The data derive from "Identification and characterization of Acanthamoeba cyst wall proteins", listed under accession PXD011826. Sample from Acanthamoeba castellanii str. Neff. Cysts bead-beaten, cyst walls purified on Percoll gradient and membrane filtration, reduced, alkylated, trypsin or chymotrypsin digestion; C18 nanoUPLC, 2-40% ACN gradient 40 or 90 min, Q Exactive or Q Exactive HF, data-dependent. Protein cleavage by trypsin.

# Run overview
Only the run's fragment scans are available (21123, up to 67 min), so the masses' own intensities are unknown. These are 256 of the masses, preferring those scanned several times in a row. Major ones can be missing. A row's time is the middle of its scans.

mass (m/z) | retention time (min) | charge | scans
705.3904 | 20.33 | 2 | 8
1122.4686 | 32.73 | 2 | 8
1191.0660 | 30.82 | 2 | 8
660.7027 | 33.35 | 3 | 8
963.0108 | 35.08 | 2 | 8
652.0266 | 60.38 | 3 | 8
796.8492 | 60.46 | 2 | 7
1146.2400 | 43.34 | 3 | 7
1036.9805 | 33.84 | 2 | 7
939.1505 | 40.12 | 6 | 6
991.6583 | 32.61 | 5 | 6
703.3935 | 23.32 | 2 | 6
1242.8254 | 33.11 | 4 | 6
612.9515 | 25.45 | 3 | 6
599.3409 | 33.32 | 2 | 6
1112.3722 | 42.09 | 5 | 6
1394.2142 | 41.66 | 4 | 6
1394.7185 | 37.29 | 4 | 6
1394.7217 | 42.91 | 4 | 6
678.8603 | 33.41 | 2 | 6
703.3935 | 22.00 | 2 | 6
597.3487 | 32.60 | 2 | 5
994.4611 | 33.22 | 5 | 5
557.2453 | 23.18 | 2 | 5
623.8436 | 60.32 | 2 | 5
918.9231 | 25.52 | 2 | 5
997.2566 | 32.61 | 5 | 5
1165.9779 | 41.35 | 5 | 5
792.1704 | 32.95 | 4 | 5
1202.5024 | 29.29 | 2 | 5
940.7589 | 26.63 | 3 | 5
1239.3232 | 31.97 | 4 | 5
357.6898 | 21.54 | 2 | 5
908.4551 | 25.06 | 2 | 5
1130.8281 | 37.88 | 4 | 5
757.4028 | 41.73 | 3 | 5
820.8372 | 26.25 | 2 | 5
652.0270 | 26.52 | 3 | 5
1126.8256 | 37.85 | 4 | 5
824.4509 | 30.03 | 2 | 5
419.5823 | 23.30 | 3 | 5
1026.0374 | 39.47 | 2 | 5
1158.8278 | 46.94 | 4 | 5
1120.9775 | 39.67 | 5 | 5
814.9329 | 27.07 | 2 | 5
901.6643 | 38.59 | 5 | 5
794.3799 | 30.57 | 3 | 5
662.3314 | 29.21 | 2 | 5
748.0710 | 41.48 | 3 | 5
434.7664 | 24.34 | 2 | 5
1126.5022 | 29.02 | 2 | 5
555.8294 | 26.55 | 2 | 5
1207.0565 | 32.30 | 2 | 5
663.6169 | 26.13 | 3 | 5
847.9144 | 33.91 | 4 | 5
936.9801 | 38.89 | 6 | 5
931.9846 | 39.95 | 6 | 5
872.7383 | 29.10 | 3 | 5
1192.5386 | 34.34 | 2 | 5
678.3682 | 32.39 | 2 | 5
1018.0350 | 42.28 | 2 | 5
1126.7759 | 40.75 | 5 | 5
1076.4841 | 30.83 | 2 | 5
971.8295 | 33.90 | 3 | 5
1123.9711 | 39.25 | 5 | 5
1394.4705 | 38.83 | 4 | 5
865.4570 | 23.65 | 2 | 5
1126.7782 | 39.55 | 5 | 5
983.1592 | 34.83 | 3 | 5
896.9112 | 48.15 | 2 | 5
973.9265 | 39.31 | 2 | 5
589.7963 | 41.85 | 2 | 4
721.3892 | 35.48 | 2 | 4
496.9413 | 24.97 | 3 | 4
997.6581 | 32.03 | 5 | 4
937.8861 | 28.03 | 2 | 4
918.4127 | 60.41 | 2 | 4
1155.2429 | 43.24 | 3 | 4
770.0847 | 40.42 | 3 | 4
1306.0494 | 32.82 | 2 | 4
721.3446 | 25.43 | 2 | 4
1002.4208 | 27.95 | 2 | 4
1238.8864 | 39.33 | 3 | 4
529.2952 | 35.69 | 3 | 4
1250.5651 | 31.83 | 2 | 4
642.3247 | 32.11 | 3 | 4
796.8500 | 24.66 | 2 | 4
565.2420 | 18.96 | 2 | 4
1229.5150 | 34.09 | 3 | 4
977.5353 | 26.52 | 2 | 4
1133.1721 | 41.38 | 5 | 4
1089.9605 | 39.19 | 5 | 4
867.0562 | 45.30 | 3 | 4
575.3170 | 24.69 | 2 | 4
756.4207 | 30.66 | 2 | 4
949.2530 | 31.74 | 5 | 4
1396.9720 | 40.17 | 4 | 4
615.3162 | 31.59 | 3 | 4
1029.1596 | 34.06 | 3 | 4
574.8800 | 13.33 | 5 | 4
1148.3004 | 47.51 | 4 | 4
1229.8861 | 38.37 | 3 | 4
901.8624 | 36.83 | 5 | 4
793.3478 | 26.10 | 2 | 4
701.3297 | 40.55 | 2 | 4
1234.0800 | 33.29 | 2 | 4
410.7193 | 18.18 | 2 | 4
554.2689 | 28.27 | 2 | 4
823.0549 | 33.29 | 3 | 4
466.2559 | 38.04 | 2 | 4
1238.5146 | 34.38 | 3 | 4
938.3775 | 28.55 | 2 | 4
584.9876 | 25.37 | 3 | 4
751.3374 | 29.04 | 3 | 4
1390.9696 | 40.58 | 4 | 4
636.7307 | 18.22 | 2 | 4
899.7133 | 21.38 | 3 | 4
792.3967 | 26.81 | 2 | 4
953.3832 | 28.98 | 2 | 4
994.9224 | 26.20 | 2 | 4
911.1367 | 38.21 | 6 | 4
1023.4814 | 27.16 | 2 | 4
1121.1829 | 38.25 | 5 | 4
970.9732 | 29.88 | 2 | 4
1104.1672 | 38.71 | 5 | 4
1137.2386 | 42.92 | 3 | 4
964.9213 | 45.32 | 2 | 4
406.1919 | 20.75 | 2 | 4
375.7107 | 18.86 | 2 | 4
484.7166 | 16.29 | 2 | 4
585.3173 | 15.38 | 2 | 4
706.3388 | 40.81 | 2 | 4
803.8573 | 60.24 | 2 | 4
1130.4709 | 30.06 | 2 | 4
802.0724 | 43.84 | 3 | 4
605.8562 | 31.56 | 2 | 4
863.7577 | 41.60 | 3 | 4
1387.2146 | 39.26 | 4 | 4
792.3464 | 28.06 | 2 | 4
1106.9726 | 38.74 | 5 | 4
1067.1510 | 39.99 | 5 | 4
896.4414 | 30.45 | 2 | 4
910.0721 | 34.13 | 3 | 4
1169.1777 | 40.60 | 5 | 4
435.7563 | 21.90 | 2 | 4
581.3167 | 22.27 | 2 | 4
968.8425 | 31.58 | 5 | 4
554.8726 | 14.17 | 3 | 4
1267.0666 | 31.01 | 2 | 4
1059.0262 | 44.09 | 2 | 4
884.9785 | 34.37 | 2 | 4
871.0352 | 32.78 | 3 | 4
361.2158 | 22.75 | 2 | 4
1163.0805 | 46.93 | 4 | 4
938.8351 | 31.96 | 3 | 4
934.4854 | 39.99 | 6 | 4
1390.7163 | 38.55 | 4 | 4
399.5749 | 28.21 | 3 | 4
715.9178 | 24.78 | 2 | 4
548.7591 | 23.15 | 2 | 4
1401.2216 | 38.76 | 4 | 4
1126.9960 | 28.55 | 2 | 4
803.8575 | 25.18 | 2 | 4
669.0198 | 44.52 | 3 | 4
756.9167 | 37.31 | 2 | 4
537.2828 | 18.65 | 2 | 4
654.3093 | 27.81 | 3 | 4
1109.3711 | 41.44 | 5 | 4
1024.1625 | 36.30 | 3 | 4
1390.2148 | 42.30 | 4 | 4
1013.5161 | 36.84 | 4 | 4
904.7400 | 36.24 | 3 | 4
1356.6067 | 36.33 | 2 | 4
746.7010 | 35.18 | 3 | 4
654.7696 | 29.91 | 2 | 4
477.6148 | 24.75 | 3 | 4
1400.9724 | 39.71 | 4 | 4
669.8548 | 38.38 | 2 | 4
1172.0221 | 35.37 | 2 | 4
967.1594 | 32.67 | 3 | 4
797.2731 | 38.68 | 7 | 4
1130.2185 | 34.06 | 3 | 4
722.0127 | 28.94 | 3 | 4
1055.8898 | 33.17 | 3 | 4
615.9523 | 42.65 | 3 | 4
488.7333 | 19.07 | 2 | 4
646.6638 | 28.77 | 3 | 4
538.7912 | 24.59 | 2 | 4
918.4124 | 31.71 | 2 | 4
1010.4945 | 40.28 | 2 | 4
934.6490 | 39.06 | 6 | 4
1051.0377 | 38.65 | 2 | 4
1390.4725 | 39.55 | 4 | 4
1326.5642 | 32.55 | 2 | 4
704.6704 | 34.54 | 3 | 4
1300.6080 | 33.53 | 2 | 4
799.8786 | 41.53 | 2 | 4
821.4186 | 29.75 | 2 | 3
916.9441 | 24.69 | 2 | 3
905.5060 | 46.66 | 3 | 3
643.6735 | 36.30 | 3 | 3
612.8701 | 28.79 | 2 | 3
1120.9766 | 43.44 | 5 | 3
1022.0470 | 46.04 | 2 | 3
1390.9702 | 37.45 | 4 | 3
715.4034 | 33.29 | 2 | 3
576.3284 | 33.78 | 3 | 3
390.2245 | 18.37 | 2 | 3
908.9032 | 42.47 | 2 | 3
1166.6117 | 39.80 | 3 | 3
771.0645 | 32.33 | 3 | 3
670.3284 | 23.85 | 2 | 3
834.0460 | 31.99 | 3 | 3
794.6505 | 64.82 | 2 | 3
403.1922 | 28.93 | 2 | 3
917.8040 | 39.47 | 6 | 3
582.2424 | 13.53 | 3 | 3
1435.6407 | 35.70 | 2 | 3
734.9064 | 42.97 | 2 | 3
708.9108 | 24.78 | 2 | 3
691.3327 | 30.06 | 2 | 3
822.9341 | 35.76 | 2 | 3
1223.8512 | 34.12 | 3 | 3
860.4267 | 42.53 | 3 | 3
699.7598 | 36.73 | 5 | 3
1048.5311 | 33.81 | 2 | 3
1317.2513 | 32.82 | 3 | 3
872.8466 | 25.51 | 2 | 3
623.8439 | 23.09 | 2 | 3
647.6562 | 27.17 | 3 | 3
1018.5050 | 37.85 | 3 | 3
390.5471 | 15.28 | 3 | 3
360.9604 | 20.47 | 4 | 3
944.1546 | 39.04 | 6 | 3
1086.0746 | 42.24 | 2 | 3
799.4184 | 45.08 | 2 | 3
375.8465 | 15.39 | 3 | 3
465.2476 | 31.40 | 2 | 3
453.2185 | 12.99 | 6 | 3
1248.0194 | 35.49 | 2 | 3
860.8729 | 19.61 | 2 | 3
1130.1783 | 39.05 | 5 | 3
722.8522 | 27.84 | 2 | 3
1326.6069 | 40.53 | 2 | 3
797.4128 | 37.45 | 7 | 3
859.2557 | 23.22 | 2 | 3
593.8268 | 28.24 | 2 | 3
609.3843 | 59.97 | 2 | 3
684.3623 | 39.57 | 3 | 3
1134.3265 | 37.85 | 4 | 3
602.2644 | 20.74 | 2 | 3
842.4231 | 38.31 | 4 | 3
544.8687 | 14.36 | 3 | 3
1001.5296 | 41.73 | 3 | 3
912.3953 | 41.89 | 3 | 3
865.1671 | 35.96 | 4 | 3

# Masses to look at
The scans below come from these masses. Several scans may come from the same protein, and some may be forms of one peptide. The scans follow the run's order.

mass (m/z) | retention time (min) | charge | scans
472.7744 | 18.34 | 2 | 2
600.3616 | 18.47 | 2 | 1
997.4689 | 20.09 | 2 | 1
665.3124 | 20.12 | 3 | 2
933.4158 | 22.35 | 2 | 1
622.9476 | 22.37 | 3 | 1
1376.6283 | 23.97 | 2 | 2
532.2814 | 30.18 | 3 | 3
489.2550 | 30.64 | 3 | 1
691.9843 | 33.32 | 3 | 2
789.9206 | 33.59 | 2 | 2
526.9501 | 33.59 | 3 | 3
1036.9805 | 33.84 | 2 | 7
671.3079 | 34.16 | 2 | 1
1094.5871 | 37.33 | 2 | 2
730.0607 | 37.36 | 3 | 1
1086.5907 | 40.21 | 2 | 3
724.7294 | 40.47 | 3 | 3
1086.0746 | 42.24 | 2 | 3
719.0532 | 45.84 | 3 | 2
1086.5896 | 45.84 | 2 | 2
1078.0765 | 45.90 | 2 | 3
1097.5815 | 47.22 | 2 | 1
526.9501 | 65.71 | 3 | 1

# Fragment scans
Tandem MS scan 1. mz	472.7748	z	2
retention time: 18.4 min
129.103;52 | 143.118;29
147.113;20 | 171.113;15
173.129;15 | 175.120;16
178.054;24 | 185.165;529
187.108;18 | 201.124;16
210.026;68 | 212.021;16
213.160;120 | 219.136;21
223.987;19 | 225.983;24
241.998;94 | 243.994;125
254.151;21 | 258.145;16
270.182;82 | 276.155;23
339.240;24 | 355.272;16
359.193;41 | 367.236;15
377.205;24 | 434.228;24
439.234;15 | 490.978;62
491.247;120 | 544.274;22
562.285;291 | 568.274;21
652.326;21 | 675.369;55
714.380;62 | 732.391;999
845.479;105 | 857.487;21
Annotation: 129.103 [y1-18], 143.118 [int. IG-28], 147.113 [y1], 171.113 [int. IG], 185.165 [a2], 213.160 [b2], 258.145 [y2-18], 270.182 [b3], 276.155 [y2], 359.193 [y3-18], 377.205 [y3], 434.228 [y4], 491.247 [y5], 544.274 [y6-18], 562.285 [y6], 675.369 [y7], 714.380 [y8-18], 732.391 [y8], 845.479 [y9]
Call: VIGIAGGTEK [high, 99%]
From: Oxidoreductase, zincbinding dehydrogenase superfamily protein (ACA1_315630, L8GYF9)

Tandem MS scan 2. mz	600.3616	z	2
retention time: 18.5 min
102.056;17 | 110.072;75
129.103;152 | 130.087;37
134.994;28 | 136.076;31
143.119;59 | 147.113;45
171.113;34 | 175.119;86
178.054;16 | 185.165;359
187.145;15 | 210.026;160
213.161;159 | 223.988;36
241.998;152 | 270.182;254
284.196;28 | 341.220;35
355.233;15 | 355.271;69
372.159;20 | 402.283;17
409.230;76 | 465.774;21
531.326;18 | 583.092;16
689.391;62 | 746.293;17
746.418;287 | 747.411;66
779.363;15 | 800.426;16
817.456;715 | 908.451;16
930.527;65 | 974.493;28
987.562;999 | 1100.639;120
Compared with scan 1, this peptide measures about 255.17 Da heavier. Shared peaks include scan 1's b2 and b3. Moved by the same mass: that scan's y1 to 402.283 (y3 here), y2 to 531.326 (y4 here), y4 to 689.391 (y6 here), y5 to 746.418 (y7 here), y6 to 817.456 (y8 here).
Annotation: 102.056 [imm. E], 143.119 [int. IG-28], 171.113 [int. IG], 175.119 [y1], 185.165 [a2], 213.161 [b2], 270.182 [b3], 284.196 [int. IGI], 355.233 [int. IGIA], 402.283 [y3], 409.230 [y8(2+)], 465.774 [y9(2+)], 531.326 [y4], 689.391 [y6], 746.418 [y7], 800.426 [y8-17], 817.456 [y8], 987.562 [y10], 1100.639 [y11]
Call: VIGIAGGTEKVR [high, 99%]
From: Oxidoreductase, zincbinding dehydrogenase superfamily protein (ACA1_315630, L8GYF9)

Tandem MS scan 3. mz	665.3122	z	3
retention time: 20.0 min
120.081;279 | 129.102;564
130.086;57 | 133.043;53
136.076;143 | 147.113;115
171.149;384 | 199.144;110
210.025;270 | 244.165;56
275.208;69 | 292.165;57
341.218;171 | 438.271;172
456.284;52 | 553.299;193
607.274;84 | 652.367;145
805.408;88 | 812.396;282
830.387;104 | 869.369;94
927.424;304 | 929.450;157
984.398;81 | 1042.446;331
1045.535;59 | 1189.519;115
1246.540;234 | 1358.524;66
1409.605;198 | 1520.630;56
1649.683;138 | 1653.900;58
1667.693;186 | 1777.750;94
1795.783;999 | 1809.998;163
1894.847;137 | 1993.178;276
Annotation: 120.081 [imm. F], 129.102 [y1-18], 130.086 [y1-17], 133.043 [imm. C(cam)], 136.076 [imm. Y], 147.113 [y1], 171.149 [a2], 199.144 [b2], 275.208 [y2], 292.165 [int. YK], 438.271 [y3], 456.284 [b4], 553.299 [y4], 652.367 [y5], 805.408 [b7], 812.396 [y6], 927.424 [y7], 1042.446 [y8], 1189.519 [y9], 1246.540 [y10], 1409.605 [y11], 1520.630 [y12-18], 1649.683 [y13-18], 1667.693 [y13], 1795.783 [y14], 1894.847 [y15]
Call: VVKEEYGFDDC[Carbamidomethyl]VDYKK [high, 99%]
From: Oxidoreductase, zincbinding dehydrogenase superfamily protein (ACA1_315630, L8GYF9)
Likely interfering peptide: ALHQQHDVLLKEVAAPPK (3+, m/z 665.38): 244.165 [y2], 341.218 [y3], 830.387 [b7], 1653.900 [b15], 1809.998 [y16]

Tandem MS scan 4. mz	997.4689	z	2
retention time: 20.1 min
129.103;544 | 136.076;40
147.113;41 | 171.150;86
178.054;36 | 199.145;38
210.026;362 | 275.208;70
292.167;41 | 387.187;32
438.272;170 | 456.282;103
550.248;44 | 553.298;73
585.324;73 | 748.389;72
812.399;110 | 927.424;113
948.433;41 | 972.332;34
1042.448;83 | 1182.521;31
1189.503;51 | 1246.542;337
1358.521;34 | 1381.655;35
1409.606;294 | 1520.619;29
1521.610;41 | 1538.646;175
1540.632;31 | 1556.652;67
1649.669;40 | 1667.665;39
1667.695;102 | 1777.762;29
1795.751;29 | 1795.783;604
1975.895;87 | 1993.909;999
The same neutral mass as scan 3, in a different charge state and at about the same time. Recurring here: that scan's y4, y6, y7, y8, y10, y11, y13 and y14.
Annotation: 129.103 [y1-18], 136.076 [imm. Y], 147.113 [y1], 171.150 [a2], 199.145 [b2], 275.208 [y2], 292.167 [int. YK], 387.187 [int. KEE], 438.272 [y3], 456.282 [b4], 550.248 [int. KEEY], 553.298 [y4], 585.324 [b5], 748.389 [b6], 812.399 [y6], 927.424 [y7], 1042.448 [y8], 1246.542 [y10], 1409.606 [y11], 1521.610 [y12-17], 1538.646 [y12], 1556.652 [b13], 1649.669 [y13-18], 1667.695 [y13], 1777.762 [y14-18], 1795.783 [y14]
Call: VVKEEYGFDDC[Carbamidomethyl]VDYKK [high, 99%]
From: Oxidoreductase, zincbinding dehydrogenase superfamily protein (ACA1_315630, L8GYF9)

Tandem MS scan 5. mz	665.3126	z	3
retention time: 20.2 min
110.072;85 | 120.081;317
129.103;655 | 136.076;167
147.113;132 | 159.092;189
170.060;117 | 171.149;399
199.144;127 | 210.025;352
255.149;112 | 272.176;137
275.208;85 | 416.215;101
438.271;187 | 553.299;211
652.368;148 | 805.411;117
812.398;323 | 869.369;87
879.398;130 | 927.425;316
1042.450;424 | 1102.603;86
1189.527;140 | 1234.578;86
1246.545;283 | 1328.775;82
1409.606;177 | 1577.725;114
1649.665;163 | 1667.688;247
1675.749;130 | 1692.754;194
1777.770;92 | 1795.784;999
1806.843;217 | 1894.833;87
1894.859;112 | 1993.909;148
The same precursor as scan 3 and at about the same time. The peaks in common include that scan's y7, y8, y9, y10, y11, y13, y14 and y15.
Annotation: 120.081 [imm. F], 129.103 [y1-18], 136.076 [imm. Y], 147.113 [y1], 171.149 [a2], 199.144 [b2], 275.208 [y2], 438.271 [y3], 553.299 [y4], 652.368 [y5], 805.411 [b7], 812.398 [y6], 927.425 [y7], 1042.450 [y8], 1189.527 [y9], 1246.545 [y10], 1409.606 [y11], 1667.688 [y13], 1777.770 [y14-18], 1795.784 [y14], 1894.859 [y15]
Call: VVKEEYGFDDC[Carbamidomethyl]VDYKK [high, 99%]
From: Oxidoreductase, zincbinding dehydrogenase superfamily protein (ACA1_315630, L8GYF9)

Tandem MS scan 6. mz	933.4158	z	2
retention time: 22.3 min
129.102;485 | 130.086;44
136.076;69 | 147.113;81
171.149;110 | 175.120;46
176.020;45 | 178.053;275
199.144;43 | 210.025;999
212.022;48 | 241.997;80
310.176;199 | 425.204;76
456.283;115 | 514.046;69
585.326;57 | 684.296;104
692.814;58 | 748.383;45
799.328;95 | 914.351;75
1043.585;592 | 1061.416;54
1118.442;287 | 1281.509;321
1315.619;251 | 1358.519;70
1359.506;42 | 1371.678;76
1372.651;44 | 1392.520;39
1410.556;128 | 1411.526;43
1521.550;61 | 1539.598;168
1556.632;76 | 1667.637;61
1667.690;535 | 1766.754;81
Compared with scan 3, the neutral mass is about 128.10 Da lighter. The peaks in common include scan 3's b2, b4 and y1. Moved by the same mass: that scan's y3 to 310.176 (y2 here), y4 to 425.204 (y3 here), y6 to 684.296 (y5 here), y7 to 799.328 (y6 here), y8 to 914.351 (y7 here).
Annotation: 129.102 [y1-18], 130.086 [y1-17], 136.076 [imm. Y], 147.113 [y1], 171.149 [a2], 199.144 [b2], 310.176 [y2], 425.204 [y3], 456.283 [b4], 585.326 [b5], 684.296 [y5], 748.383 [b6], 799.328 [y6], 914.351 [y7], 1061.416 [y8], 1118.442 [y9], 1281.509 [y10], 1392.520 [y11-18], 1410.556 [y11], 1539.598 [y12], 1556.632 [b13], 1667.690 [y13], 1766.754 [y14]
Call: VVKEEYGFDDC[Carbamidomethyl]VDYK [high, 99%]
From: Oxidoreductase, zincbinding dehydrogenase superfamily protein (ACA1_315630, L8GYF9)

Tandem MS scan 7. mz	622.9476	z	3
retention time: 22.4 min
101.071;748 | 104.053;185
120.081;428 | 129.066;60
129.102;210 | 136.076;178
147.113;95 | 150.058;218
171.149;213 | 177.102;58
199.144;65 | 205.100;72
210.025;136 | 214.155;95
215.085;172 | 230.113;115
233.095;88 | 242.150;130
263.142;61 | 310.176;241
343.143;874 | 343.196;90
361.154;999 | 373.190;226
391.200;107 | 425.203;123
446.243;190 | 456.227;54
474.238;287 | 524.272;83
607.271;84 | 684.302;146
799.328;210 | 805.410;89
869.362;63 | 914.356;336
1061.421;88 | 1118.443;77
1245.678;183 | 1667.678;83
Annotation: 120.081 [imm. F], 129.102 [y1-18], 136.076 [imm. Y], 147.113 [y1], 171.149 [a2], 199.144 [b2], 310.176 [y2], 425.203 [y3], 524.272 [y4], 684.302 [y5], 799.328 [y6], 805.410 [b7], 914.356 [y7], 1061.421 [y8], 1118.443 [y9], 1667.678 [y13]
Call: VVKEEYGFDDC[Carbamidomethyl]VDYK as its M+1 isotope [high, 99%]
From: Oxidoreductase, zincbinding dehydrogenase superfamily protein (ACA1_315630, L8GYF9)

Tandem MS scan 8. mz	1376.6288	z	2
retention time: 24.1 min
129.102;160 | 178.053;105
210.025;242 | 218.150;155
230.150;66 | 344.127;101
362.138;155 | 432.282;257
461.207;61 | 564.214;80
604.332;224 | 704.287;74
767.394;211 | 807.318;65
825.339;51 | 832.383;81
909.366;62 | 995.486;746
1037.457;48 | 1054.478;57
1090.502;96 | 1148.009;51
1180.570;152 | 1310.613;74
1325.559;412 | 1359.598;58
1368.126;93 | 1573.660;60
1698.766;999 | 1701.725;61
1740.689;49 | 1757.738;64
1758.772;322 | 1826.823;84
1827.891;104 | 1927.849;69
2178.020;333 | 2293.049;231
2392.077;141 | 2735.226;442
Annotation: 129.102 [y1-18], 218.150 [y2], 230.150 [int. TK], 344.127 [b3-18], 362.138 [b3], 432.282 [y4], 461.207 [b4], 564.214 [int. PMYGD], 604.332 [y6], 704.287 [int. PYEEGQ], 767.394 [y7], 825.339 [b7], 909.366 [b8-17], 995.486 [y9], 1037.457 [b9-17], 1054.478 [b9], 1180.570 [y11], 1368.126 [parent-17(2+)], 1698.766 [y15], 2178.020 [y19]
Call: MTEVNSYTKPYEEGQPMYGDTIAK [fairly high, 90%]
From: Oxidoreductase, zincbinding dehydrogenase superfamily protein (ACA1_315630, L8GYF9)

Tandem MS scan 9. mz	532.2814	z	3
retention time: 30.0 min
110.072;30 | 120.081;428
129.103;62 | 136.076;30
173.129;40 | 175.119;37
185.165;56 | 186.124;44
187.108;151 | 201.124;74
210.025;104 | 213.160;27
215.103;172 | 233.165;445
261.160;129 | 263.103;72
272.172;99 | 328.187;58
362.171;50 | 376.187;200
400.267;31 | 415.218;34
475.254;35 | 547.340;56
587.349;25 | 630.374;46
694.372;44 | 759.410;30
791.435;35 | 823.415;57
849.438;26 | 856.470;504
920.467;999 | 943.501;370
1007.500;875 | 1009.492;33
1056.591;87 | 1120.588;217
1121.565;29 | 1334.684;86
Annotation: 120.081 [imm. F], 173.129 [int. IS-28], 175.119 [y1], 185.165 [int. VI-28], 187.108 [int. DV-28], 201.124 [int. IS], 213.160 [int. VI], 215.103 [int. DV], 233.165 [a2], 261.160 [b2], 263.103 [int. FD], 272.172 [y2], 328.187 [int. DVI], 362.171 [int. FDV], 376.187 [b3], 400.267 [y3], 415.218 [int. DVIS], 475.254 [b4], 547.340 [y4], 630.374 [y5-64], 694.372 [y5], 823.415 [y6], 856.470 [y7-64], 920.467 [y7], 943.501 [y8-64], 1007.500 [y8], 1056.591 [y9-64], 1120.588 [y9], 1334.684 [y11]
Call: LFDVISPEM[Oxidation]FKPR [high, 99%]
From: Oxidoreductase, zincbinding dehydrogenase superfamily protein (ACA1_315630, L8GYF9)

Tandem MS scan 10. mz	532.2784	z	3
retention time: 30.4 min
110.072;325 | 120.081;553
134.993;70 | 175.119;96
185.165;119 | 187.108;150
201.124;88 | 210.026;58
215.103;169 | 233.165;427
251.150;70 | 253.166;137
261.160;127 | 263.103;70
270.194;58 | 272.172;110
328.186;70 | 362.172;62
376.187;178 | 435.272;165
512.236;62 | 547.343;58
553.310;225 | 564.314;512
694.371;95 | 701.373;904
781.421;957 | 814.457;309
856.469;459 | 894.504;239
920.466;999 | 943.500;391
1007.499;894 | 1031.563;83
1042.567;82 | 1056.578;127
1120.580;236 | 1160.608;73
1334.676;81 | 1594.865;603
The same precursor as scan 9 and at about the same time. Shared peaks include that scan's b3, y1, y2, y5, y7, y8, y9 and y11.
Annotation: 120.081 [imm. F], 175.119 [y1], 233.165 [a2], 261.160 [b2], 272.172 [y2], 328.186 [int. DVI], 362.172 [int. FDV], 376.187 [b3], 694.371 [y5], 856.469 [y7-64], 920.466 [y7], 943.500 [y8-64], 1007.499 [y8], 1056.578 [y9-64], 1120.580 [y9], 1334.676 [y11]
Call: LFDVISPEM[Oxidation]FKPR [fairly high, 90%]
From: Oxidoreductase, zincbinding dehydrogenase superfamily protein (ACA1_315630, L8GYF9)
Likely interfering peptide: IRPADLDIHELFR (3+, m/z 532.30): 270.194 [b2], 435.272 [y3], 553.310 [b5], 564.314 [y4], 701.373 [y5], 781.421 [b7], 814.457 [y6], 894.504 [b8], 1031.563 [b9], 1042.567 [y8], 1160.608 [b10]

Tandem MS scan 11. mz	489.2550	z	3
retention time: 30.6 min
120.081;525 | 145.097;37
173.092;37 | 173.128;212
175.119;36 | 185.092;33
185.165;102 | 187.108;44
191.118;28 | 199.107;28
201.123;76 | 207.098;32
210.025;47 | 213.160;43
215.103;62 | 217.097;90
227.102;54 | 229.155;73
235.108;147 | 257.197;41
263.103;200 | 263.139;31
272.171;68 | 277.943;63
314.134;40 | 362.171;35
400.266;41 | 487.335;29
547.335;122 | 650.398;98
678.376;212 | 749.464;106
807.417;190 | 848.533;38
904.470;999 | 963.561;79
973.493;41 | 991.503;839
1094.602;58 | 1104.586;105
Compared with scan 10, this peptide measures about 129.07 Da lighter. Shared peaks include scan 10's y1 and y2. Shifted by that mass: that scan's y9 to 991.503 (y8 here).
Annotation: 120.081 [imm. F], 173.128 [int. IS-28], 175.119 [y1], 185.092 [int. SP], 185.165 [int. VI-28], 187.108 [int. DV-28], 199.107 [int. PE-28], 201.123 [int. IS], 213.160 [int. VI], 215.103 [int. DV], 227.102 [int. PE], 235.108 [a2], 263.103 [b2], 272.171 [y2], 314.134 [int. SPE], 362.171 [b3], 400.266 [y3], 547.335 [y4], 678.376 [y5], 807.417 [y6], 904.470 [y7], 973.493 [y8-18], 991.503 [y8], 1104.586 [y9]
Call: FDVISPEMFKPR [high, 99%]
From: Oxidoreductase, zincbinding dehydrogenase superfamily protein (ACA1_315630, L8GYF9)

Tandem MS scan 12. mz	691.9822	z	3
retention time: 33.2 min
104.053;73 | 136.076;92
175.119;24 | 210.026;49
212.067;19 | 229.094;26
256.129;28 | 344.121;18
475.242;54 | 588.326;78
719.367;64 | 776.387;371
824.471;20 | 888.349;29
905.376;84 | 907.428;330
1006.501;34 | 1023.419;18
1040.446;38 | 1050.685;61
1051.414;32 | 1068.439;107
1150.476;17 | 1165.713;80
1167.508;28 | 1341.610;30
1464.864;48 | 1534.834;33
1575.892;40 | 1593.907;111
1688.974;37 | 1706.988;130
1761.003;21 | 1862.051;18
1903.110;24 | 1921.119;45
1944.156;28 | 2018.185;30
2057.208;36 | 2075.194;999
Annotation: 104.053 [imm. M], 136.076 [imm. Y], 175.119 [y1], 212.067 [b2-17], 229.094 [b2], 344.121 [b3], 475.242 [y3], 588.326 [y4], 719.367 [y5], 776.387 [y6], 888.349 [b8-17], 905.376 [b8], 907.428 [y7], 1006.501 [y8], 1040.446 [a9], 1051.414 [b9-17], 1068.439 [b9], 1150.476 [b10-17], 1167.508 [b10], 1341.610 [y11]
Call: NNN[Deamidated]FNKGDYVMGMLNWR [fairly high, 95%]
From: Oxidoreductase, zincbinding dehydrogenase superfamily protein (ACA1_315630, L8GYF9)

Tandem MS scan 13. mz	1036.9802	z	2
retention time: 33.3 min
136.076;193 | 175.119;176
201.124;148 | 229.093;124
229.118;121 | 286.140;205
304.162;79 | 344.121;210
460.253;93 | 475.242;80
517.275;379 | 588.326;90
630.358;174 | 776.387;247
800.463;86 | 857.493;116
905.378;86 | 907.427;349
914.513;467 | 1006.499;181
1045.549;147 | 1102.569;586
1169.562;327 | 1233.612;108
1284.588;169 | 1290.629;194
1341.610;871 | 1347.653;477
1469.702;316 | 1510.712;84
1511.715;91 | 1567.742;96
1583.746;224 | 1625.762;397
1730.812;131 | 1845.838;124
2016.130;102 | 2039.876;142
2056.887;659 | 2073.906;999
Against scan 12, this peptide measures about 0.98 Da lighter. Shared peaks include scan 12's b2, y1, y3, y4, y6, y7, y8 and y11.
Annotation: 136.076 [imm. Y], 175.119 [y1], 229.093 [b2], 475.242 [y3], 588.326 [y4], 776.387 [y6], 907.427 [y7], 1006.499 [y8], 1169.562 [y9], 1284.588 [y10], 1341.610 [y11], 1469.702 [y12], 1583.746 [y13], 1730.812 [y14]
Call: NNNFNKGDYVMGMLNWR [high, 99%]
From: Oxidoreductase, zincbinding dehydrogenase superfamily protein (ACA1_315630, L8GYF9)

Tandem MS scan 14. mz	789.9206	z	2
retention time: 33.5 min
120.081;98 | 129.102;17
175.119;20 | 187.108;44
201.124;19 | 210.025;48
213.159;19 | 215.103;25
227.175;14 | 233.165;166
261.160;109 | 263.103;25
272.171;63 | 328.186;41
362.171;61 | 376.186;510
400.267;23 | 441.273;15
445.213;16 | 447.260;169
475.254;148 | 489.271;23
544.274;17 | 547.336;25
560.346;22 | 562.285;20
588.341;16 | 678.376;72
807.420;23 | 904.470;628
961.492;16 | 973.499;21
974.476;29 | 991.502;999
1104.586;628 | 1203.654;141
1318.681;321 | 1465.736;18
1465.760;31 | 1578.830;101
Against scan 10, the neutral mass is about 15.99 Da lighter. Recurring here: scan 10's b2, b3, y1 and y2. Shifted by that mass: scan 10's y5 to 678.376, y7 to 904.470, y8 to 991.502, y9 to 1104.586, y11 to 1318.681.
Annotation: 120.081 [imm. F], 175.119 [y1], 187.108 [int. DV-28], 201.124 [int. IS], 213.159 [int. VI], 215.103 [int. DV], 233.165 [a2], 261.160 [b2], 263.103 [int. FD], 272.171 [y2], 328.186 [int. DVI], 362.171 [int. FDV], 376.186 [b3], 400.267 [y3], 447.260 [a4], 475.254 [b4], 547.336 [y4], 560.346 [a5], 588.341 [b5], 678.376 [y5], 807.420 [y6], 904.470 [y7], 973.499 [y8-18], 974.476 [y8-17], 991.502 [y8], 1104.586 [y9], 1203.654 [y10], 1318.681 [y11], 1465.760 [y12], 1578.830 [parent]
Call: LFDVISPEMFKPR [high, 99%]
From: Oxidoreductase, zincbinding dehydrogenase superfamily protein (ACA1_315630, L8GYF9)

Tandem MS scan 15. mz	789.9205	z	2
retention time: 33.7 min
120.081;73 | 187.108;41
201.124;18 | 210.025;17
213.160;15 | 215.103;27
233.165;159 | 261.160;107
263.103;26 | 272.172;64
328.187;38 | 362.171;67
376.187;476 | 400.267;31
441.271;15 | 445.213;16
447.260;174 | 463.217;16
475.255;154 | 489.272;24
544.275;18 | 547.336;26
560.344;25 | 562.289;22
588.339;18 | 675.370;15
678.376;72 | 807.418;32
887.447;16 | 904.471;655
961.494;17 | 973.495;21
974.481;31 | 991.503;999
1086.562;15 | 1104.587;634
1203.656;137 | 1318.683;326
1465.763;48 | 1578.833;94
The same precursor as scan 14 and at about the same time. Shared peaks include that scan's y5, y6, y7, y8, y9, y10, y11 and y12.
Annotation: 120.081 [imm. F], 187.108 [int. DV-28], 201.124 [int. IS], 213.160 [int. VI], 215.103 [int. DV], 233.165 [a2], 261.160 [b2], 263.103 [int. FD], 272.172 [y2], 328.187 [int. DVI], 362.171 [int. FDV], 376.187 [b3], 400.267 [y3], 447.260 [a4], 475.255 [b4], 547.336 [y4], 560.344 [a5], 588.339 [b5], 675.370 [b6], 678.376 [y5], 807.418 [y6], 887.447 [y7-17], 904.471 [y7], 973.495 [y8-18], 974.481 [y8-17], 991.503 [y8], 1104.587 [y9], 1203.656 [y10], 1318.683 [y11], 1465.763 [y12], 1578.833 [parent]
Call: LFDVISPEMFKPR [high, 99%]
From: Oxidoreductase, zincbinding dehydrogenase superfamily protein (ACA1_315630, L8GYF9)

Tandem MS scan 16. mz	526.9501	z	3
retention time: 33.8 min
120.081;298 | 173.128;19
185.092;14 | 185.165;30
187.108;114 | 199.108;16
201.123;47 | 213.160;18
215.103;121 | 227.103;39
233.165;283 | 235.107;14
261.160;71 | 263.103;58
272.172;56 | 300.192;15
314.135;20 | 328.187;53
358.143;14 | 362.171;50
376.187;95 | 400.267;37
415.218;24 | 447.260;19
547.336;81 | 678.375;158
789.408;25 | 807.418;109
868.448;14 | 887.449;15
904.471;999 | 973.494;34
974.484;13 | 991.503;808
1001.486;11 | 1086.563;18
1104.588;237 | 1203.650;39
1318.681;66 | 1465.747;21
Same neutral mass as scan 14, at another charge and at about the same time. The peaks in common include that scan's y5, y6, y7, y8, y9, y10, y11 and y12.
Annotation: 120.081 [imm. F], 173.128 [int. IS-28], 185.092 [int. SP], 185.165 [int. VI-28], 187.108 [int. DV-28], 199.108 [int. PE-28], 201.123 [int. IS], 213.160 [int. VI], 215.103 [int. DV], 227.103 [int. PE], 233.165 [a2], 235.107 [int. FD-28], 261.160 [b2], 263.103 [int. FD], 272.172 [y2], 300.192 [int. VIS], 314.135 [int. SPE], 328.187 [int. DVI], 358.143 [int. PEM], 362.171 [int. FDV], 376.187 [b3], 400.267 [y3], 415.218 [int. DVIS], 547.336 [y4], 678.375 [y5], 789.408 [y6-18], 807.418 [y6], 887.449 [y7-17], 904.471 [y7], 973.494 [y8-18], 974.484 [y8-17], 991.503 [y8], 1104.588 [y9], 1203.650 [y10], 1318.681 [y11], 1465.747 [y12]
Call: LFDVISPEMFKPR [high, 99%]
From: Oxidoreductase, zincbinding dehydrogenase superfamily protein (ACA1_315630, L8GYF9)

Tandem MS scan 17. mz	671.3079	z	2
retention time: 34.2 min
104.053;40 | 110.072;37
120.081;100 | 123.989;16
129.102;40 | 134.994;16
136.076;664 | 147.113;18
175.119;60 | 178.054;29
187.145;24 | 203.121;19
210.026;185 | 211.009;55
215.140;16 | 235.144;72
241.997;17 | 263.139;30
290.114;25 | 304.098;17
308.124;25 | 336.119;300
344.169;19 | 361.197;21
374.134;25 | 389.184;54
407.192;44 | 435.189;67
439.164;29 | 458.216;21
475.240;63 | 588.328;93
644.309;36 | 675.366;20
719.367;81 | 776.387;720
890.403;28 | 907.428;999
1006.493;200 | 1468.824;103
Relative to scan 13, this peptide measures about 731.34 Da lighter. Shared peaks include that scan's y1, y3, y4, y6, y7 and y8.
Annotation: 104.053 [imm. M], 136.076 [imm. Y], 175.119 [y1], 235.144 [int. YV-28], 263.139 [int. YV], 308.124 [a3], 336.119 [b3], 344.169 [y2-17], 361.197 [y2], 407.192 [a4], 435.189 [b4], 458.216 [y3-17], 475.240 [y3], 588.328 [y4], 719.367 [y5], 776.387 [y6], 890.403 [y7-17], 907.428 [y7], 1006.493 [y8]
Call: GDYVMGMLNWR [high, 99%]
From: Oxidoreductase, zincbinding dehydrogenase superfamily protein (ACA1_315630, L8GYF9)

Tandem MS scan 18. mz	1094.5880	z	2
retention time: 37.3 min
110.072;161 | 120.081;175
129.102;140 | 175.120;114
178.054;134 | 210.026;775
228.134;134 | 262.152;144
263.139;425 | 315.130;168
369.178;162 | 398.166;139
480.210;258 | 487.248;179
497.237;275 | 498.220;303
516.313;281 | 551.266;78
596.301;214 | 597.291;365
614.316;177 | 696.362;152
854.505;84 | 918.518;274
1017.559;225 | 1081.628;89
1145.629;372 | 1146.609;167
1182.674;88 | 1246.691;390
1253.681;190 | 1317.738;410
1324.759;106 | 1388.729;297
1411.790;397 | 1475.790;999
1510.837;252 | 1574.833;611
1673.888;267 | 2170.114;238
Annotation: 129.102 [y1-18], 228.134 [int. GAV], 315.130 [b3], 398.166 [b4-18], 497.237 [b5-18], 498.220 [b5-17], 516.313 [y5], 596.301 [b6-18], 597.291 [b6-17], 614.316 [b6], 696.362 [b7-17], 854.505 [y9-64], 918.518 [y9], 1017.559 [y10], 1145.629 [y12], 1246.691 [y13], 1317.738 [y14], 1324.759 [y15-64], 1388.729 [y15], 1411.790 [y16-64], 1475.790 [y16], 1574.833 [y17]
Call: QGETVVVSAATGAVGM[Oxidation]VVGQLAK [fairly high, 90%]
From: Oxidoreductase, zincbinding dehydrogenase superfamily protein (ACA1_315630, L8GYF9)

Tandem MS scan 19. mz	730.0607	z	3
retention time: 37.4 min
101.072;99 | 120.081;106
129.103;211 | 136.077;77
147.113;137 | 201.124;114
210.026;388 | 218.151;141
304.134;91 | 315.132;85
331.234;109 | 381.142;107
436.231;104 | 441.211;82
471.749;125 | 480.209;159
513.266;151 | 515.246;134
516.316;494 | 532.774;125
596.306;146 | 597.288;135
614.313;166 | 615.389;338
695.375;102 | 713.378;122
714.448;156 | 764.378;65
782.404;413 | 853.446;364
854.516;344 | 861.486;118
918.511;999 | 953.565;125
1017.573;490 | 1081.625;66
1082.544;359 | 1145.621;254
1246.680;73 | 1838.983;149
Same neutral mass as scan 18, in a different charge state and at about the same time. Recurring here: that scan's b3, b6, y5, y9, y10, y12 and y13.
Annotation: 101.072 [a1], 129.103 [y1-18], 147.113 [y1], 201.124 [y2-17], 218.151 [y2], 304.134 [int. VGM[Oxidation]], 315.132 [b3], 331.234 [y3], 515.246 [b5], 516.316 [y5], 596.306 [b6-18], 597.288 [b6-17], 614.313 [b6], 615.389 [y6], 695.375 [b7-18], 713.378 [b7], 714.448 [y7], 782.404 [b8-18], 853.446 [b9-18], 854.516 [y9-64], 861.486 [y8], 918.511 [y9], 1017.573 [y10], 1082.544 [b12-18], 1145.621 [y12], 1246.680 [y13]
Call: QGETVVVSAATGAVGM[Oxidation]VVGQLAK [high, 99%]
From: Oxidoreductase, zincbinding dehydrogenase superfamily protein (ACA1_315630, L8GYF9)

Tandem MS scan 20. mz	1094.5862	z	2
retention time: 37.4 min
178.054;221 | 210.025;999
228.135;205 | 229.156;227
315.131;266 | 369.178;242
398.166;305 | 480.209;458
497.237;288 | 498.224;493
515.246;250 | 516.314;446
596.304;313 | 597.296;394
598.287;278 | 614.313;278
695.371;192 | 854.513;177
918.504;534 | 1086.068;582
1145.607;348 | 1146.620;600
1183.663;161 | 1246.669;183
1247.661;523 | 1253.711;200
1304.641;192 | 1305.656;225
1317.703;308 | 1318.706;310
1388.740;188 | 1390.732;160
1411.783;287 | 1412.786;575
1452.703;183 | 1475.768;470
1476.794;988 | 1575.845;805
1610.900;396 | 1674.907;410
Same neutral mass as scan 19, at another charge and at about the same time. The peaks in common include that scan's b3, b5, b6, y5, y9 and y13.
Annotation: 228.135 [int. GAV], 315.131 [b3], 398.166 [b4-18], 497.237 [b5-18], 498.224 [b5-17], 515.246 [b5], 516.314 [y5], 596.304 [b6-18], 597.296 [b6-17], 614.313 [b6], 695.371 [b7-18], 918.504 [y9], 1086.068 [parent-17(2+)], 1246.669 [y13], 1253.711 [y14-64], 1317.703 [y14], 1318.706 [y14+i], 1388.740 [y15], 1411.783 [y16-64], 1475.768 [y16]
Call: QGETVVVSAATGAVGM[Oxidation]VVGQLAK [fairly high, 90%]
From: Oxidoreductase, zincbinding dehydrogenase superfamily protein (ACA1_315630, L8GYF9)

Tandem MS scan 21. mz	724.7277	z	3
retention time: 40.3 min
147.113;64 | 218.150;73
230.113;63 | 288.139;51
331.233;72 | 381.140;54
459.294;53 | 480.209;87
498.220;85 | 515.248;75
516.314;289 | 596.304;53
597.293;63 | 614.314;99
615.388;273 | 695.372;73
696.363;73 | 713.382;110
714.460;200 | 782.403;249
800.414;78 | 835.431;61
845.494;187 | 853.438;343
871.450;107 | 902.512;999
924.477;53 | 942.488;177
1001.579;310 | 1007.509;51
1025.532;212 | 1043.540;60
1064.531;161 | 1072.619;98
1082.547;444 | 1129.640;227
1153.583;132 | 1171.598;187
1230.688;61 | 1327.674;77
Against scan 20, this peptide measures about 16.00 Da lighter. The peaks in common include that scan's b5, b6 and y5. Shifted by that mass: that scan's y9 to 902.512, y13 to 1230.688.
Annotation: 147.113 [y1], 218.150 [y2], 230.113 [int. SAA], 288.139 [int. VGM], 331.233 [y3], 459.294 [y4], 498.220 [b5-17], 515.248 [b5], 516.314 [y5], 596.304 [b6-18], 597.293 [b6-17], 614.314 [b6], 615.388 [y6], 695.372 [b7-18], 696.363 [b7-17], 713.382 [b7], 782.403 [b8-18], 800.414 [b8], 845.494 [y8], 853.438 [b9-18], 871.450 [b9], 902.512 [y9], 924.477 [b10-18], 942.488 [b10], 1001.579 [y10], 1025.532 [b11-18], 1043.540 [b11], 1072.619 [y11], 1082.547 [b12-18], 1129.640 [y12], 1153.583 [b13-18], 1171.598 [b13], 1230.688 [y13], 1327.674 [b15]
Call: QGETVVVSAATGAVGMVVGQLAK [high, 99%]
From: Oxidoreductase, zincbinding dehydrogenase superfamily protein (ACA1_315630, L8GYF9)

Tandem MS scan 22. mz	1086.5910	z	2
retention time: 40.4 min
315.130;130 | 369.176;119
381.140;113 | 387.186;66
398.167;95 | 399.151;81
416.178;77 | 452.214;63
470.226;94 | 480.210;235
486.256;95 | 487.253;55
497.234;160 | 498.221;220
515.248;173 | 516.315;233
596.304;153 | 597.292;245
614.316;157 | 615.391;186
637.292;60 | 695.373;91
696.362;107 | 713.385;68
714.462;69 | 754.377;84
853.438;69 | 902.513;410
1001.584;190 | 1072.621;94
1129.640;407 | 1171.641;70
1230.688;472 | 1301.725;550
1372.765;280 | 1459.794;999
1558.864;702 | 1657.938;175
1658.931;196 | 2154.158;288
Same neutral mass as scan 21, in a different charge state and at about the same time. Shared peaks include scan 21's b6, b7, y5, y9, y10, y11, y12 and y13.
Annotation: 315.130 [b3], 387.186 [int. GETV], 398.167 [b4-18], 399.151 [b4-17], 416.178 [b4], 487.253 [a5], 497.234 [b5-18], 498.221 [b5-17], 515.248 [b5], 516.315 [y5], 596.304 [b6-18], 597.292 [b6-17], 614.316 [b6], 695.373 [b7-18], 696.362 [b7-17], 713.385 [b7], 853.438 [b9-18], 902.513 [y9], 1001.584 [y10], 1072.621 [y11], 1129.640 [y12], 1230.688 [y13], 1301.725 [y14], 1372.765 [y15], 1459.794 [y16], 1558.864 [y17], 1657.938 [y18], 1658.931 [y18+i]
Call: QGETVVVSAATGAVGMVVGQLAK [high, 99%]
From: Oxidoreductase, zincbinding dehydrogenase superfamily protein (ACA1_315630, L8GYF9)

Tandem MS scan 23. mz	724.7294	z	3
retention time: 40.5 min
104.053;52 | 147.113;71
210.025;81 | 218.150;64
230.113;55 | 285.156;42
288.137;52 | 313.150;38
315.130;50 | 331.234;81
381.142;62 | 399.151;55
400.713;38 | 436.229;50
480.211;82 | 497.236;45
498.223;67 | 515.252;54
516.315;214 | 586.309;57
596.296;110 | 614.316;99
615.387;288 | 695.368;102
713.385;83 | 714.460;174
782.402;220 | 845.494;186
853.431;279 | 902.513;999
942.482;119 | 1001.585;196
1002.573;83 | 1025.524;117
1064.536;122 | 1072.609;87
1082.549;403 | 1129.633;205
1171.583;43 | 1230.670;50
Same neutral mass as scan 22, at another charge and at about the same time. Recurring here: that scan's b5, b6, b7, y5, y9, y10, y11 and y12.
Annotation: 104.053 [imm. M], 147.113 [y1], 218.150 [y2], 230.113 [int. SAA], 285.156 [int. VGQ], 288.137 [int. VGM], 315.130 [b3], 331.234 [y3], 399.151 [b4-17], 497.236 [b5-18], 498.223 [b5-17], 515.252 [b5], 516.315 [y5], 596.296 [b6-18], 614.316 [b6], 615.387 [y6], 695.368 [b7-18], 713.385 [b7], 714.460 [y7], 782.402 [b8-18], 845.494 [y8], 853.431 [b9-18], 902.513 [y9], 942.482 [b10], 1001.585 [y10], 1025.524 [b11-18], 1072.609 [y11], 1082.549 [b12-18], 1129.633 [y12], 1171.583 [b13]
Call: QGETVVVSAATGAVGMVVGQLAK [high, 99%]
From: Oxidoreductase, zincbinding dehydrogenase superfamily protein (ACA1_315630, L8GYF9)

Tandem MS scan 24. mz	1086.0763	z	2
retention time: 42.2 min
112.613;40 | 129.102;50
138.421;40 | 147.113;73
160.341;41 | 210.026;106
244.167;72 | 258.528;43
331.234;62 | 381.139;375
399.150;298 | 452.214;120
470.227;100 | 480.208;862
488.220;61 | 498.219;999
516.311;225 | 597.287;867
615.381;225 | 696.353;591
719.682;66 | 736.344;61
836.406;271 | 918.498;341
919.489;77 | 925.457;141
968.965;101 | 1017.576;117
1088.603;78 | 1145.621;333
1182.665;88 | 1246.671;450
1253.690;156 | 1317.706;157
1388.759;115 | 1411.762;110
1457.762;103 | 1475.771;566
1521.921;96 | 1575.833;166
Against scan 20, the neutral mass is about 17.02 Da lighter. Recurring here: scan 20's y5, y9, y13, y14, y15 and y16. Moved by the same mass: that scan's b5 to 498.219, b6 to 597.287.
Annotation: 129.102 [y1-18], 147.113 [y1], 331.234 [y3], 381.139 [b4-18], 399.150 [b4], 480.208 [b5-18], 498.219 [b5], 516.311 [y5], 597.287 [b6], 615.381 [y6], 696.353 [b7], 836.406 [b9-18], 918.498 [y9], 925.457 [b10], 1017.576 [y10], 1088.603 [y11], 1145.621 [y12], 1246.671 [y13], 1317.706 [y14], 1388.759 [y15], 1457.762 [y16-18], 1475.771 [y16]
Call: [Gln->pyro-Glu]-QGETVVVSAATGAVGM[Oxidation]VVGQLAK [high, 99%]
From: Oxidoreductase, zincbinding dehydrogenase superfamily protein (ACA1_315630, L8GYF9)

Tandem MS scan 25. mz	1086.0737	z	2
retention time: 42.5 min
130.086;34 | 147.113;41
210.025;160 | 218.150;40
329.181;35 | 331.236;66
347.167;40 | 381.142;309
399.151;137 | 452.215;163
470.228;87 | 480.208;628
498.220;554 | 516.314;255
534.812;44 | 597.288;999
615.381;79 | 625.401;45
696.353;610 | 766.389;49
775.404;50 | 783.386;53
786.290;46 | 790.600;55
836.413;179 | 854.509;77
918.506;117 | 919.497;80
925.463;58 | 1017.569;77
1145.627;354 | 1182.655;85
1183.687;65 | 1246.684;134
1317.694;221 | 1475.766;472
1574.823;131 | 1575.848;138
The same precursor as scan 24 and at about the same time. Shared peaks include that scan's y3, y5, y6, y9, y10, y12, y13 and y16.
Annotation: 130.086 [y1-17], 147.113 [y1], 218.150 [y2], 329.181 [int. VSAA], 331.236 [y3], 381.142 [b4-18], 399.151 [b4], 470.228 [a5], 480.208 [b5-18], 498.220 [b5], 516.314 [y5], 597.288 [b6], 615.381 [y6], 696.353 [b7], 783.386 [b8], 836.413 [b9-18], 854.509 [y9-64], 918.506 [y9], 925.463 [b10], 1017.569 [y10], 1145.627 [y12], 1246.684 [y13], 1475.766 [y16]
Call: [Gln->pyro-Glu]-QGETVVVSAATGAVGM[Oxidation]VVGQLAK [high, 99%]
From: Oxidoreductase, zincbinding dehydrogenase superfamily protein (ACA1_315630, L8GYF9)

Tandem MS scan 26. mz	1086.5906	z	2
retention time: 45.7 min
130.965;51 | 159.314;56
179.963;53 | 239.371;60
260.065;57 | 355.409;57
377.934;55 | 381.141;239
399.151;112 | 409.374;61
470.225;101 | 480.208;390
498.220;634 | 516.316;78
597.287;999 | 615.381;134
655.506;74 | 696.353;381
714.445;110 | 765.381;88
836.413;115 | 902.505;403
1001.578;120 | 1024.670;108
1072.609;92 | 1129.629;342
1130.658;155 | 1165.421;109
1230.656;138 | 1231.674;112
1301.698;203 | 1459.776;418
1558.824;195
The same neutral mass as scan 23, at another charge, but 5 min later. The peaks in common include that scan's y5, y6, y7, y9, y10, y11 and y12.
Annotation: 399.151 [b4-17], 498.220 [b5-17], 516.316 [y5], 597.287 [b6-17], 615.381 [y6], 696.353 [b7-17], 714.445 [y7], 902.505 [y9], 1001.578 [y10], 1072.609 [y11], 1129.629 [y12], 1301.698 [y14], 1459.776 [y16]
Call: QGETVVVSAATGAVGMVVGQLAK [fairly high, 90%]
From: Oxidoreductase, zincbinding dehydrogenase superfamily protein (ACA1_315630, L8GYF9)

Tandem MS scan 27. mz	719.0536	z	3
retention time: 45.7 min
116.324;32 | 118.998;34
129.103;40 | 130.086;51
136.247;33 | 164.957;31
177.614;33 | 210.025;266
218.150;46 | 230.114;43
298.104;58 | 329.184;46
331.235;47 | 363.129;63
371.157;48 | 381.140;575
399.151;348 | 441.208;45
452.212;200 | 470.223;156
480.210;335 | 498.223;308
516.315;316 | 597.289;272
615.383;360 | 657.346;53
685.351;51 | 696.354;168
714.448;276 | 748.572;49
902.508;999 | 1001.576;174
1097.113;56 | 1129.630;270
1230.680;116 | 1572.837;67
Compared with scan 25, this peptide measures about 15.99 Da lighter. Recurring here: that scan's b4, b5, b6, b7, y2, y3, y5 and y6. Moved by the same mass: scan 25's y9 to 902.508, y10 to 1001.576, y12 to 1129.630, y13 to 1230.680.
Annotation: 129.103 [y1-18], 130.086 [y1-17], 218.150 [y2], 230.114 [int. SAA], 298.104 [b3], 329.184 [int. VSAA], 331.235 [y3], 371.157 [a4], 381.140 [b4-18], 399.151 [b4], 470.223 [a5], 480.210 [b5-18], 498.223 [b5], 516.315 [y5], 597.289 [b6], 615.383 [y6], 696.354 [b7], 714.448 [y7], 902.508 [y9], 1001.576 [y10], 1129.630 [y12], 1230.680 [y13]
Call: [Gln->pyro-Glu]-QGETVVVSAATGAVGMVVGQLAK [high, 99%]
From: Oxidoreductase, zincbinding dehydrogenase superfamily protein (ACA1_315630, L8GYF9)

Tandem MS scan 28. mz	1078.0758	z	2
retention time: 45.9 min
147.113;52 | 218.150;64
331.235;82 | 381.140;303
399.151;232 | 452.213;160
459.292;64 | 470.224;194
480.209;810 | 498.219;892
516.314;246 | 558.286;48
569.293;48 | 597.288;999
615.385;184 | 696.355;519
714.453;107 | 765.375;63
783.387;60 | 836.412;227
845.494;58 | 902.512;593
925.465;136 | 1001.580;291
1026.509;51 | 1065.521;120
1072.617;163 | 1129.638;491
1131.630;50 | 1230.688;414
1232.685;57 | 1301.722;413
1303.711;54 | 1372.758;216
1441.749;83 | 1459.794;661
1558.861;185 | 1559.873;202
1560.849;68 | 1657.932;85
Same neutral mass as scan 27, at another charge and at about the same time. The peaks in common include that scan's y3, y5, y6, y7, y9, y10, y12 and y13.
Annotation: 147.113 [y1], 218.150 [y2], 331.235 [y3], 381.140 [b4-18], 399.151 [b4], 459.292 [y4], 470.224 [a5], 480.209 [b5-18], 498.219 [b5], 516.314 [y5], 569.293 [a6], 597.288 [b6], 615.385 [y6], 696.355 [b7], 714.453 [y7], 765.375 [b8-18], 783.387 [b8], 836.412 [b9-18], 845.494 [y8], 902.512 [y9], 925.465 [b10], 1001.580 [y10], 1026.509 [b11], 1065.521 [b12-18], 1072.617 [y11], 1129.638 [y12], 1230.688 [y13], 1301.722 [y14], 1372.758 [y15], 1459.794 [y16], 1558.861 [y17], 1559.873 [y17+i], 1657.932 [y18]
Call: [Gln->pyro-Glu]-QGETVVVSAATGAVGMVVGQLAK [high, 99%]
From: Oxidoreductase, zincbinding dehydrogenase superfamily protein (ACA1_315630, L8GYF9)

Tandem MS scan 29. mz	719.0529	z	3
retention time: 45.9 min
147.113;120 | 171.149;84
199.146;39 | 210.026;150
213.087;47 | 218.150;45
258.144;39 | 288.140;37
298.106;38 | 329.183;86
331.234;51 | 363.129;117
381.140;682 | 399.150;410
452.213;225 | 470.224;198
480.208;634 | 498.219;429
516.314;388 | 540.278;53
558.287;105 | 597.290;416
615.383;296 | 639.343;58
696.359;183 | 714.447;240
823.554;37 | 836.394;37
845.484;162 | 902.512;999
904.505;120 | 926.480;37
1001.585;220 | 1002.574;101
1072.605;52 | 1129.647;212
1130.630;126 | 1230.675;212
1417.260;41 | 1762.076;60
Same neutral mass as scan 28, at another charge and at about the same time. The peaks in common include that scan's y6, y7, y8, y9, y10, y11, y12 and y13.
Annotation: 147.113 [y1], 171.149 [int. VV-28], 199.146 [int. VV], 218.150 [y2], 258.144 [int. VSA], 288.140 [int. VGM], 298.106 [b3], 329.183 [int. VSAA], 331.234 [y3], 381.140 [b4-18], 399.150 [b4], 470.224 [a5], 480.208 [b5-18], 498.219 [b5], 516.314 [y5], 597.290 [b6], 615.383 [y6], 696.359 [b7], 714.447 [y7], 845.484 [y8], 902.512 [y9], 1001.585 [y10], 1072.605 [y11], 1129.647 [y12], 1230.675 [y13]
Call: [Gln->pyro-Glu]-QGETVVVSAATGAVGMVVGQLAK [high, 99%]
From: Oxidoreductase, zincbinding dehydrogenase superfamily protein (ACA1_315630, L8GYF9)

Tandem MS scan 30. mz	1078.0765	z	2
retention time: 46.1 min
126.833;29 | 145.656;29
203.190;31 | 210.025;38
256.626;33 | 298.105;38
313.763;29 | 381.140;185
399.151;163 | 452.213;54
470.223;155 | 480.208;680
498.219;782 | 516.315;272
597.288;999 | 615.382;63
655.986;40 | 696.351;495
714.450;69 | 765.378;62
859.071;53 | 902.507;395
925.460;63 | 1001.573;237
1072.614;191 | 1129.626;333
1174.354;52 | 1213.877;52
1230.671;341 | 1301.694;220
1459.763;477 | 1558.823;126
The same neutral mass as scan 27, at another charge and at about the same time. Recurring here: scan 27's b7, y5, y6, y7, y9, y10, y12 and y13.
Annotation: 298.105 [b3], 381.140 [b4-18], 399.151 [b4], 470.223 [a5], 480.208 [b5-18], 498.219 [b5], 516.315 [y5], 597.288 [b6], 615.382 [y6], 696.351 [b7], 714.450 [y7], 765.378 [b8-18], 902.507 [y9], 925.460 [b10], 1001.573 [y10], 1072.614 [y11], 1129.626 [y12], 1230.671 [y13]
Call: [Gln->pyro-Glu]-QGETVVVSAATGAVGMVVGQLAK [high, 99%]
From: Oxidoreductase, zincbinding dehydrogenase superfamily protein (ACA1_315630, L8GYF9)

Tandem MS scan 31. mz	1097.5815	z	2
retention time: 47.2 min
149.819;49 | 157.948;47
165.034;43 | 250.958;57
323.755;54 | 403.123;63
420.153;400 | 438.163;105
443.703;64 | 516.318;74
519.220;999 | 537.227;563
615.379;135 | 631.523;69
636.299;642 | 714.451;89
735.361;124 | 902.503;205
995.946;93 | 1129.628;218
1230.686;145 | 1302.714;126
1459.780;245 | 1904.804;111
Annotation: 420.153 [b4-18], 438.163 [b4], 516.318 [y5], 519.220 [b5-18], 537.227 [b5], 615.379 [y6], 636.299 [b6], 714.451 [y7], 735.361 [b7], 902.503 [y9], 1129.628 [y12], 1230.686 [y13], 1459.780 [y16]
Call: QGETVVVSAATGAVGMVVGQLAK and a sodium ion in place of a proton (+21.982 Da), position not fixed by the fragments [low, 40%]
From: Oxidoreductase, zincbinding dehydrogenase superfamily protein (ACA1_315630, L8GYF9), if the peptide is right

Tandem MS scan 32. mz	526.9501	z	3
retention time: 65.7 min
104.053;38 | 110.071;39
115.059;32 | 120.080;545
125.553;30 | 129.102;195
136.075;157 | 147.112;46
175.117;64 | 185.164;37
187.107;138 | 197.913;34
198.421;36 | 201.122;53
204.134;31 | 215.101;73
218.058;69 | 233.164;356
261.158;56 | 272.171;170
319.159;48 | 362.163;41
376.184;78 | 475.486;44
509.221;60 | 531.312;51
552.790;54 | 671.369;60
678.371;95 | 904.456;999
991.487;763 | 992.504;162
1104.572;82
Same precursor as scan 16, but 32 min later. The peaks in common include scan 16's b2, b3, y2, y5, y7, y8 and y9.
Annotation: 104.053 [imm. M], 120.080 [imm. F], 175.117 [y1], 187.107 [int. DV-28], 201.122 [int. IS], 215.101 [int. DV], 233.164 [a2], 261.158 [b2], 272.171 [y2], 376.184 [b3], 552.790 [y9(2+)], 678.371 [y5], 904.456 [y7], 991.487 [y8], 1104.572 [y9]
Call: LFDVISPEMFKPR [high, 99%]
From: Oxidoreductase, zincbinding dehydrogenase superfamily protein (ACA1_315630, L8GYF9)

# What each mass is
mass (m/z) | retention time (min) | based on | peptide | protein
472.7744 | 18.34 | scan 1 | VIGIAGGTEK | Oxidoreductase, zincbinding dehydrogenase superfamily protein (L8GYF9)
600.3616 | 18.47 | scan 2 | VIGIAGGTEKVR | Oxidoreductase, zincbinding dehydrogenase superfamily protein (L8GYF9)
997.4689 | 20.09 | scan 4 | VVKEEYGFDDC[Carbamidomethyl]VDYKK | Oxidoreductase, zincbinding dehydrogenase superfamily protein (L8GYF9)
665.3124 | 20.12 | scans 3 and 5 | VVKEEYGFDDC[Carbamidomethyl]VDYKK | Oxidoreductase, zincbinding dehydrogenase superfamily protein (L8GYF9)
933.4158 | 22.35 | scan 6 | VVKEEYGFDDC[Carbamidomethyl]VDYK | Oxidoreductase, zincbinding dehydrogenase superfamily protein (L8GYF9)
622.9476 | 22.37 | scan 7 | VVKEEYGFDDC[Carbamidomethyl]VDYK as its M+1 isotope | Oxidoreductase, zincbinding dehydrogenase superfamily protein (L8GYF9)
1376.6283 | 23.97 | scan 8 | MTEVNSYTKPYEEGQPMYGDTIAK | Oxidoreductase, zincbinding dehydrogenase superfamily protein (L8GYF9)
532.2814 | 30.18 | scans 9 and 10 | LFDVISPEM[Oxidation]FKPR | Oxidoreductase, zincbinding dehydrogenase superfamily protein (L8GYF9)
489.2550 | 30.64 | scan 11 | FDVISPEMFKPR | Oxidoreductase, zincbinding dehydrogenase superfamily protein (L8GYF9)
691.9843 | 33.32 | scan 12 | NNN[Deamidated]FNKGDYVMGMLNWR | Oxidoreductase, zincbinding dehydrogenase superfamily protein (L8GYF9)
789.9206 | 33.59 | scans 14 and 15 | LFDVISPEMFKPR | Oxidoreductase, zincbinding dehydrogenase superfamily protein (L8GYF9)
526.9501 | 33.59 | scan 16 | LFDVISPEMFKPR | Oxidoreductase, zincbinding dehydrogenase superfamily protein (L8GYF9)
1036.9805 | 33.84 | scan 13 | NNNFNKGDYVMGMLNWR | Oxidoreductase, zincbinding dehydrogenase superfamily protein (L8GYF9)
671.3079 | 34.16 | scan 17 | GDYVMGMLNWR | Oxidoreductase, zincbinding dehydrogenase superfamily protein (L8GYF9)
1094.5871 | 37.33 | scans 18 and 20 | QGETVVVSAATGAVGM[Oxidation]VVGQLAK | Oxidoreductase, zincbinding dehydrogenase superfamily protein (L8GYF9)
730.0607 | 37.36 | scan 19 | QGETVVVSAATGAVGM[Oxidation]VVGQLAK | Oxidoreductase, zincbinding dehydrogenase superfamily protein (L8GYF9)
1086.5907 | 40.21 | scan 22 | QGETVVVSAATGAVGMVVGQLAK | Oxidoreductase, zincbinding dehydrogenase superfamily protein (L8GYF9)
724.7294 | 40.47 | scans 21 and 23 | QGETVVVSAATGAVGMVVGQLAK | Oxidoreductase, zincbinding dehydrogenase superfamily protein (L8GYF9)
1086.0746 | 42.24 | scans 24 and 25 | [Gln->pyro-Glu]-QGETVVVSAATGAVGM[Oxidation]VVGQLAK | Oxidoreductase, zincbinding dehydrogenase superfamily protein (L8GYF9)
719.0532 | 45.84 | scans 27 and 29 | [Gln->pyro-Glu]-QGETVVVSAATGAVGMVVGQLAK | Oxidoreductase, zincbinding dehydrogenase superfamily protein (L8GYF9)
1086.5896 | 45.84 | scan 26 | QGETVVVSAATGAVGMVVGQLAK | Oxidoreductase, zincbinding dehydrogenase superfamily protein (L8GYF9)
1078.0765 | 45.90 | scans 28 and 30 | [Gln->pyro-Glu]-QGETVVVSAATGAVGMVVGQLAK | Oxidoreductase, zincbinding dehydrogenase superfamily protein (L8GYF9)
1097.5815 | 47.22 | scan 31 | QGETVVVSAATGAVGMVVGQLAK with a sodium ion in place of a proton (+21.982 Da); the site is not settled (only a guess) | Oxidoreductase, zincbinding dehydrogenase superfamily protein (L8GYF9), if the peptide is right
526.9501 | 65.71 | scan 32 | LFDVISPEMFKPR | Oxidoreductase, zincbinding dehydrogenase superfamily protein (L8GYF9)

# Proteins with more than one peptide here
- Scans 1, 2, 3, 4, 5, 6, 7, 8, 9, 10, 11, 12, 13, 14, 15, 16, 17, 18, 19, 20, 21, 22, 23, 24, 25, 26, 27, 28, 29, 30 and 32: 10 peptides of Oxidoreductase, zincbinding dehydrogenase superfamily protein (ACA1_315630, L8GYF9). These scans cover residues 59-82, 88-117, 155-177 and 183-210 of its 348 residues. Scan 31 may belong here too.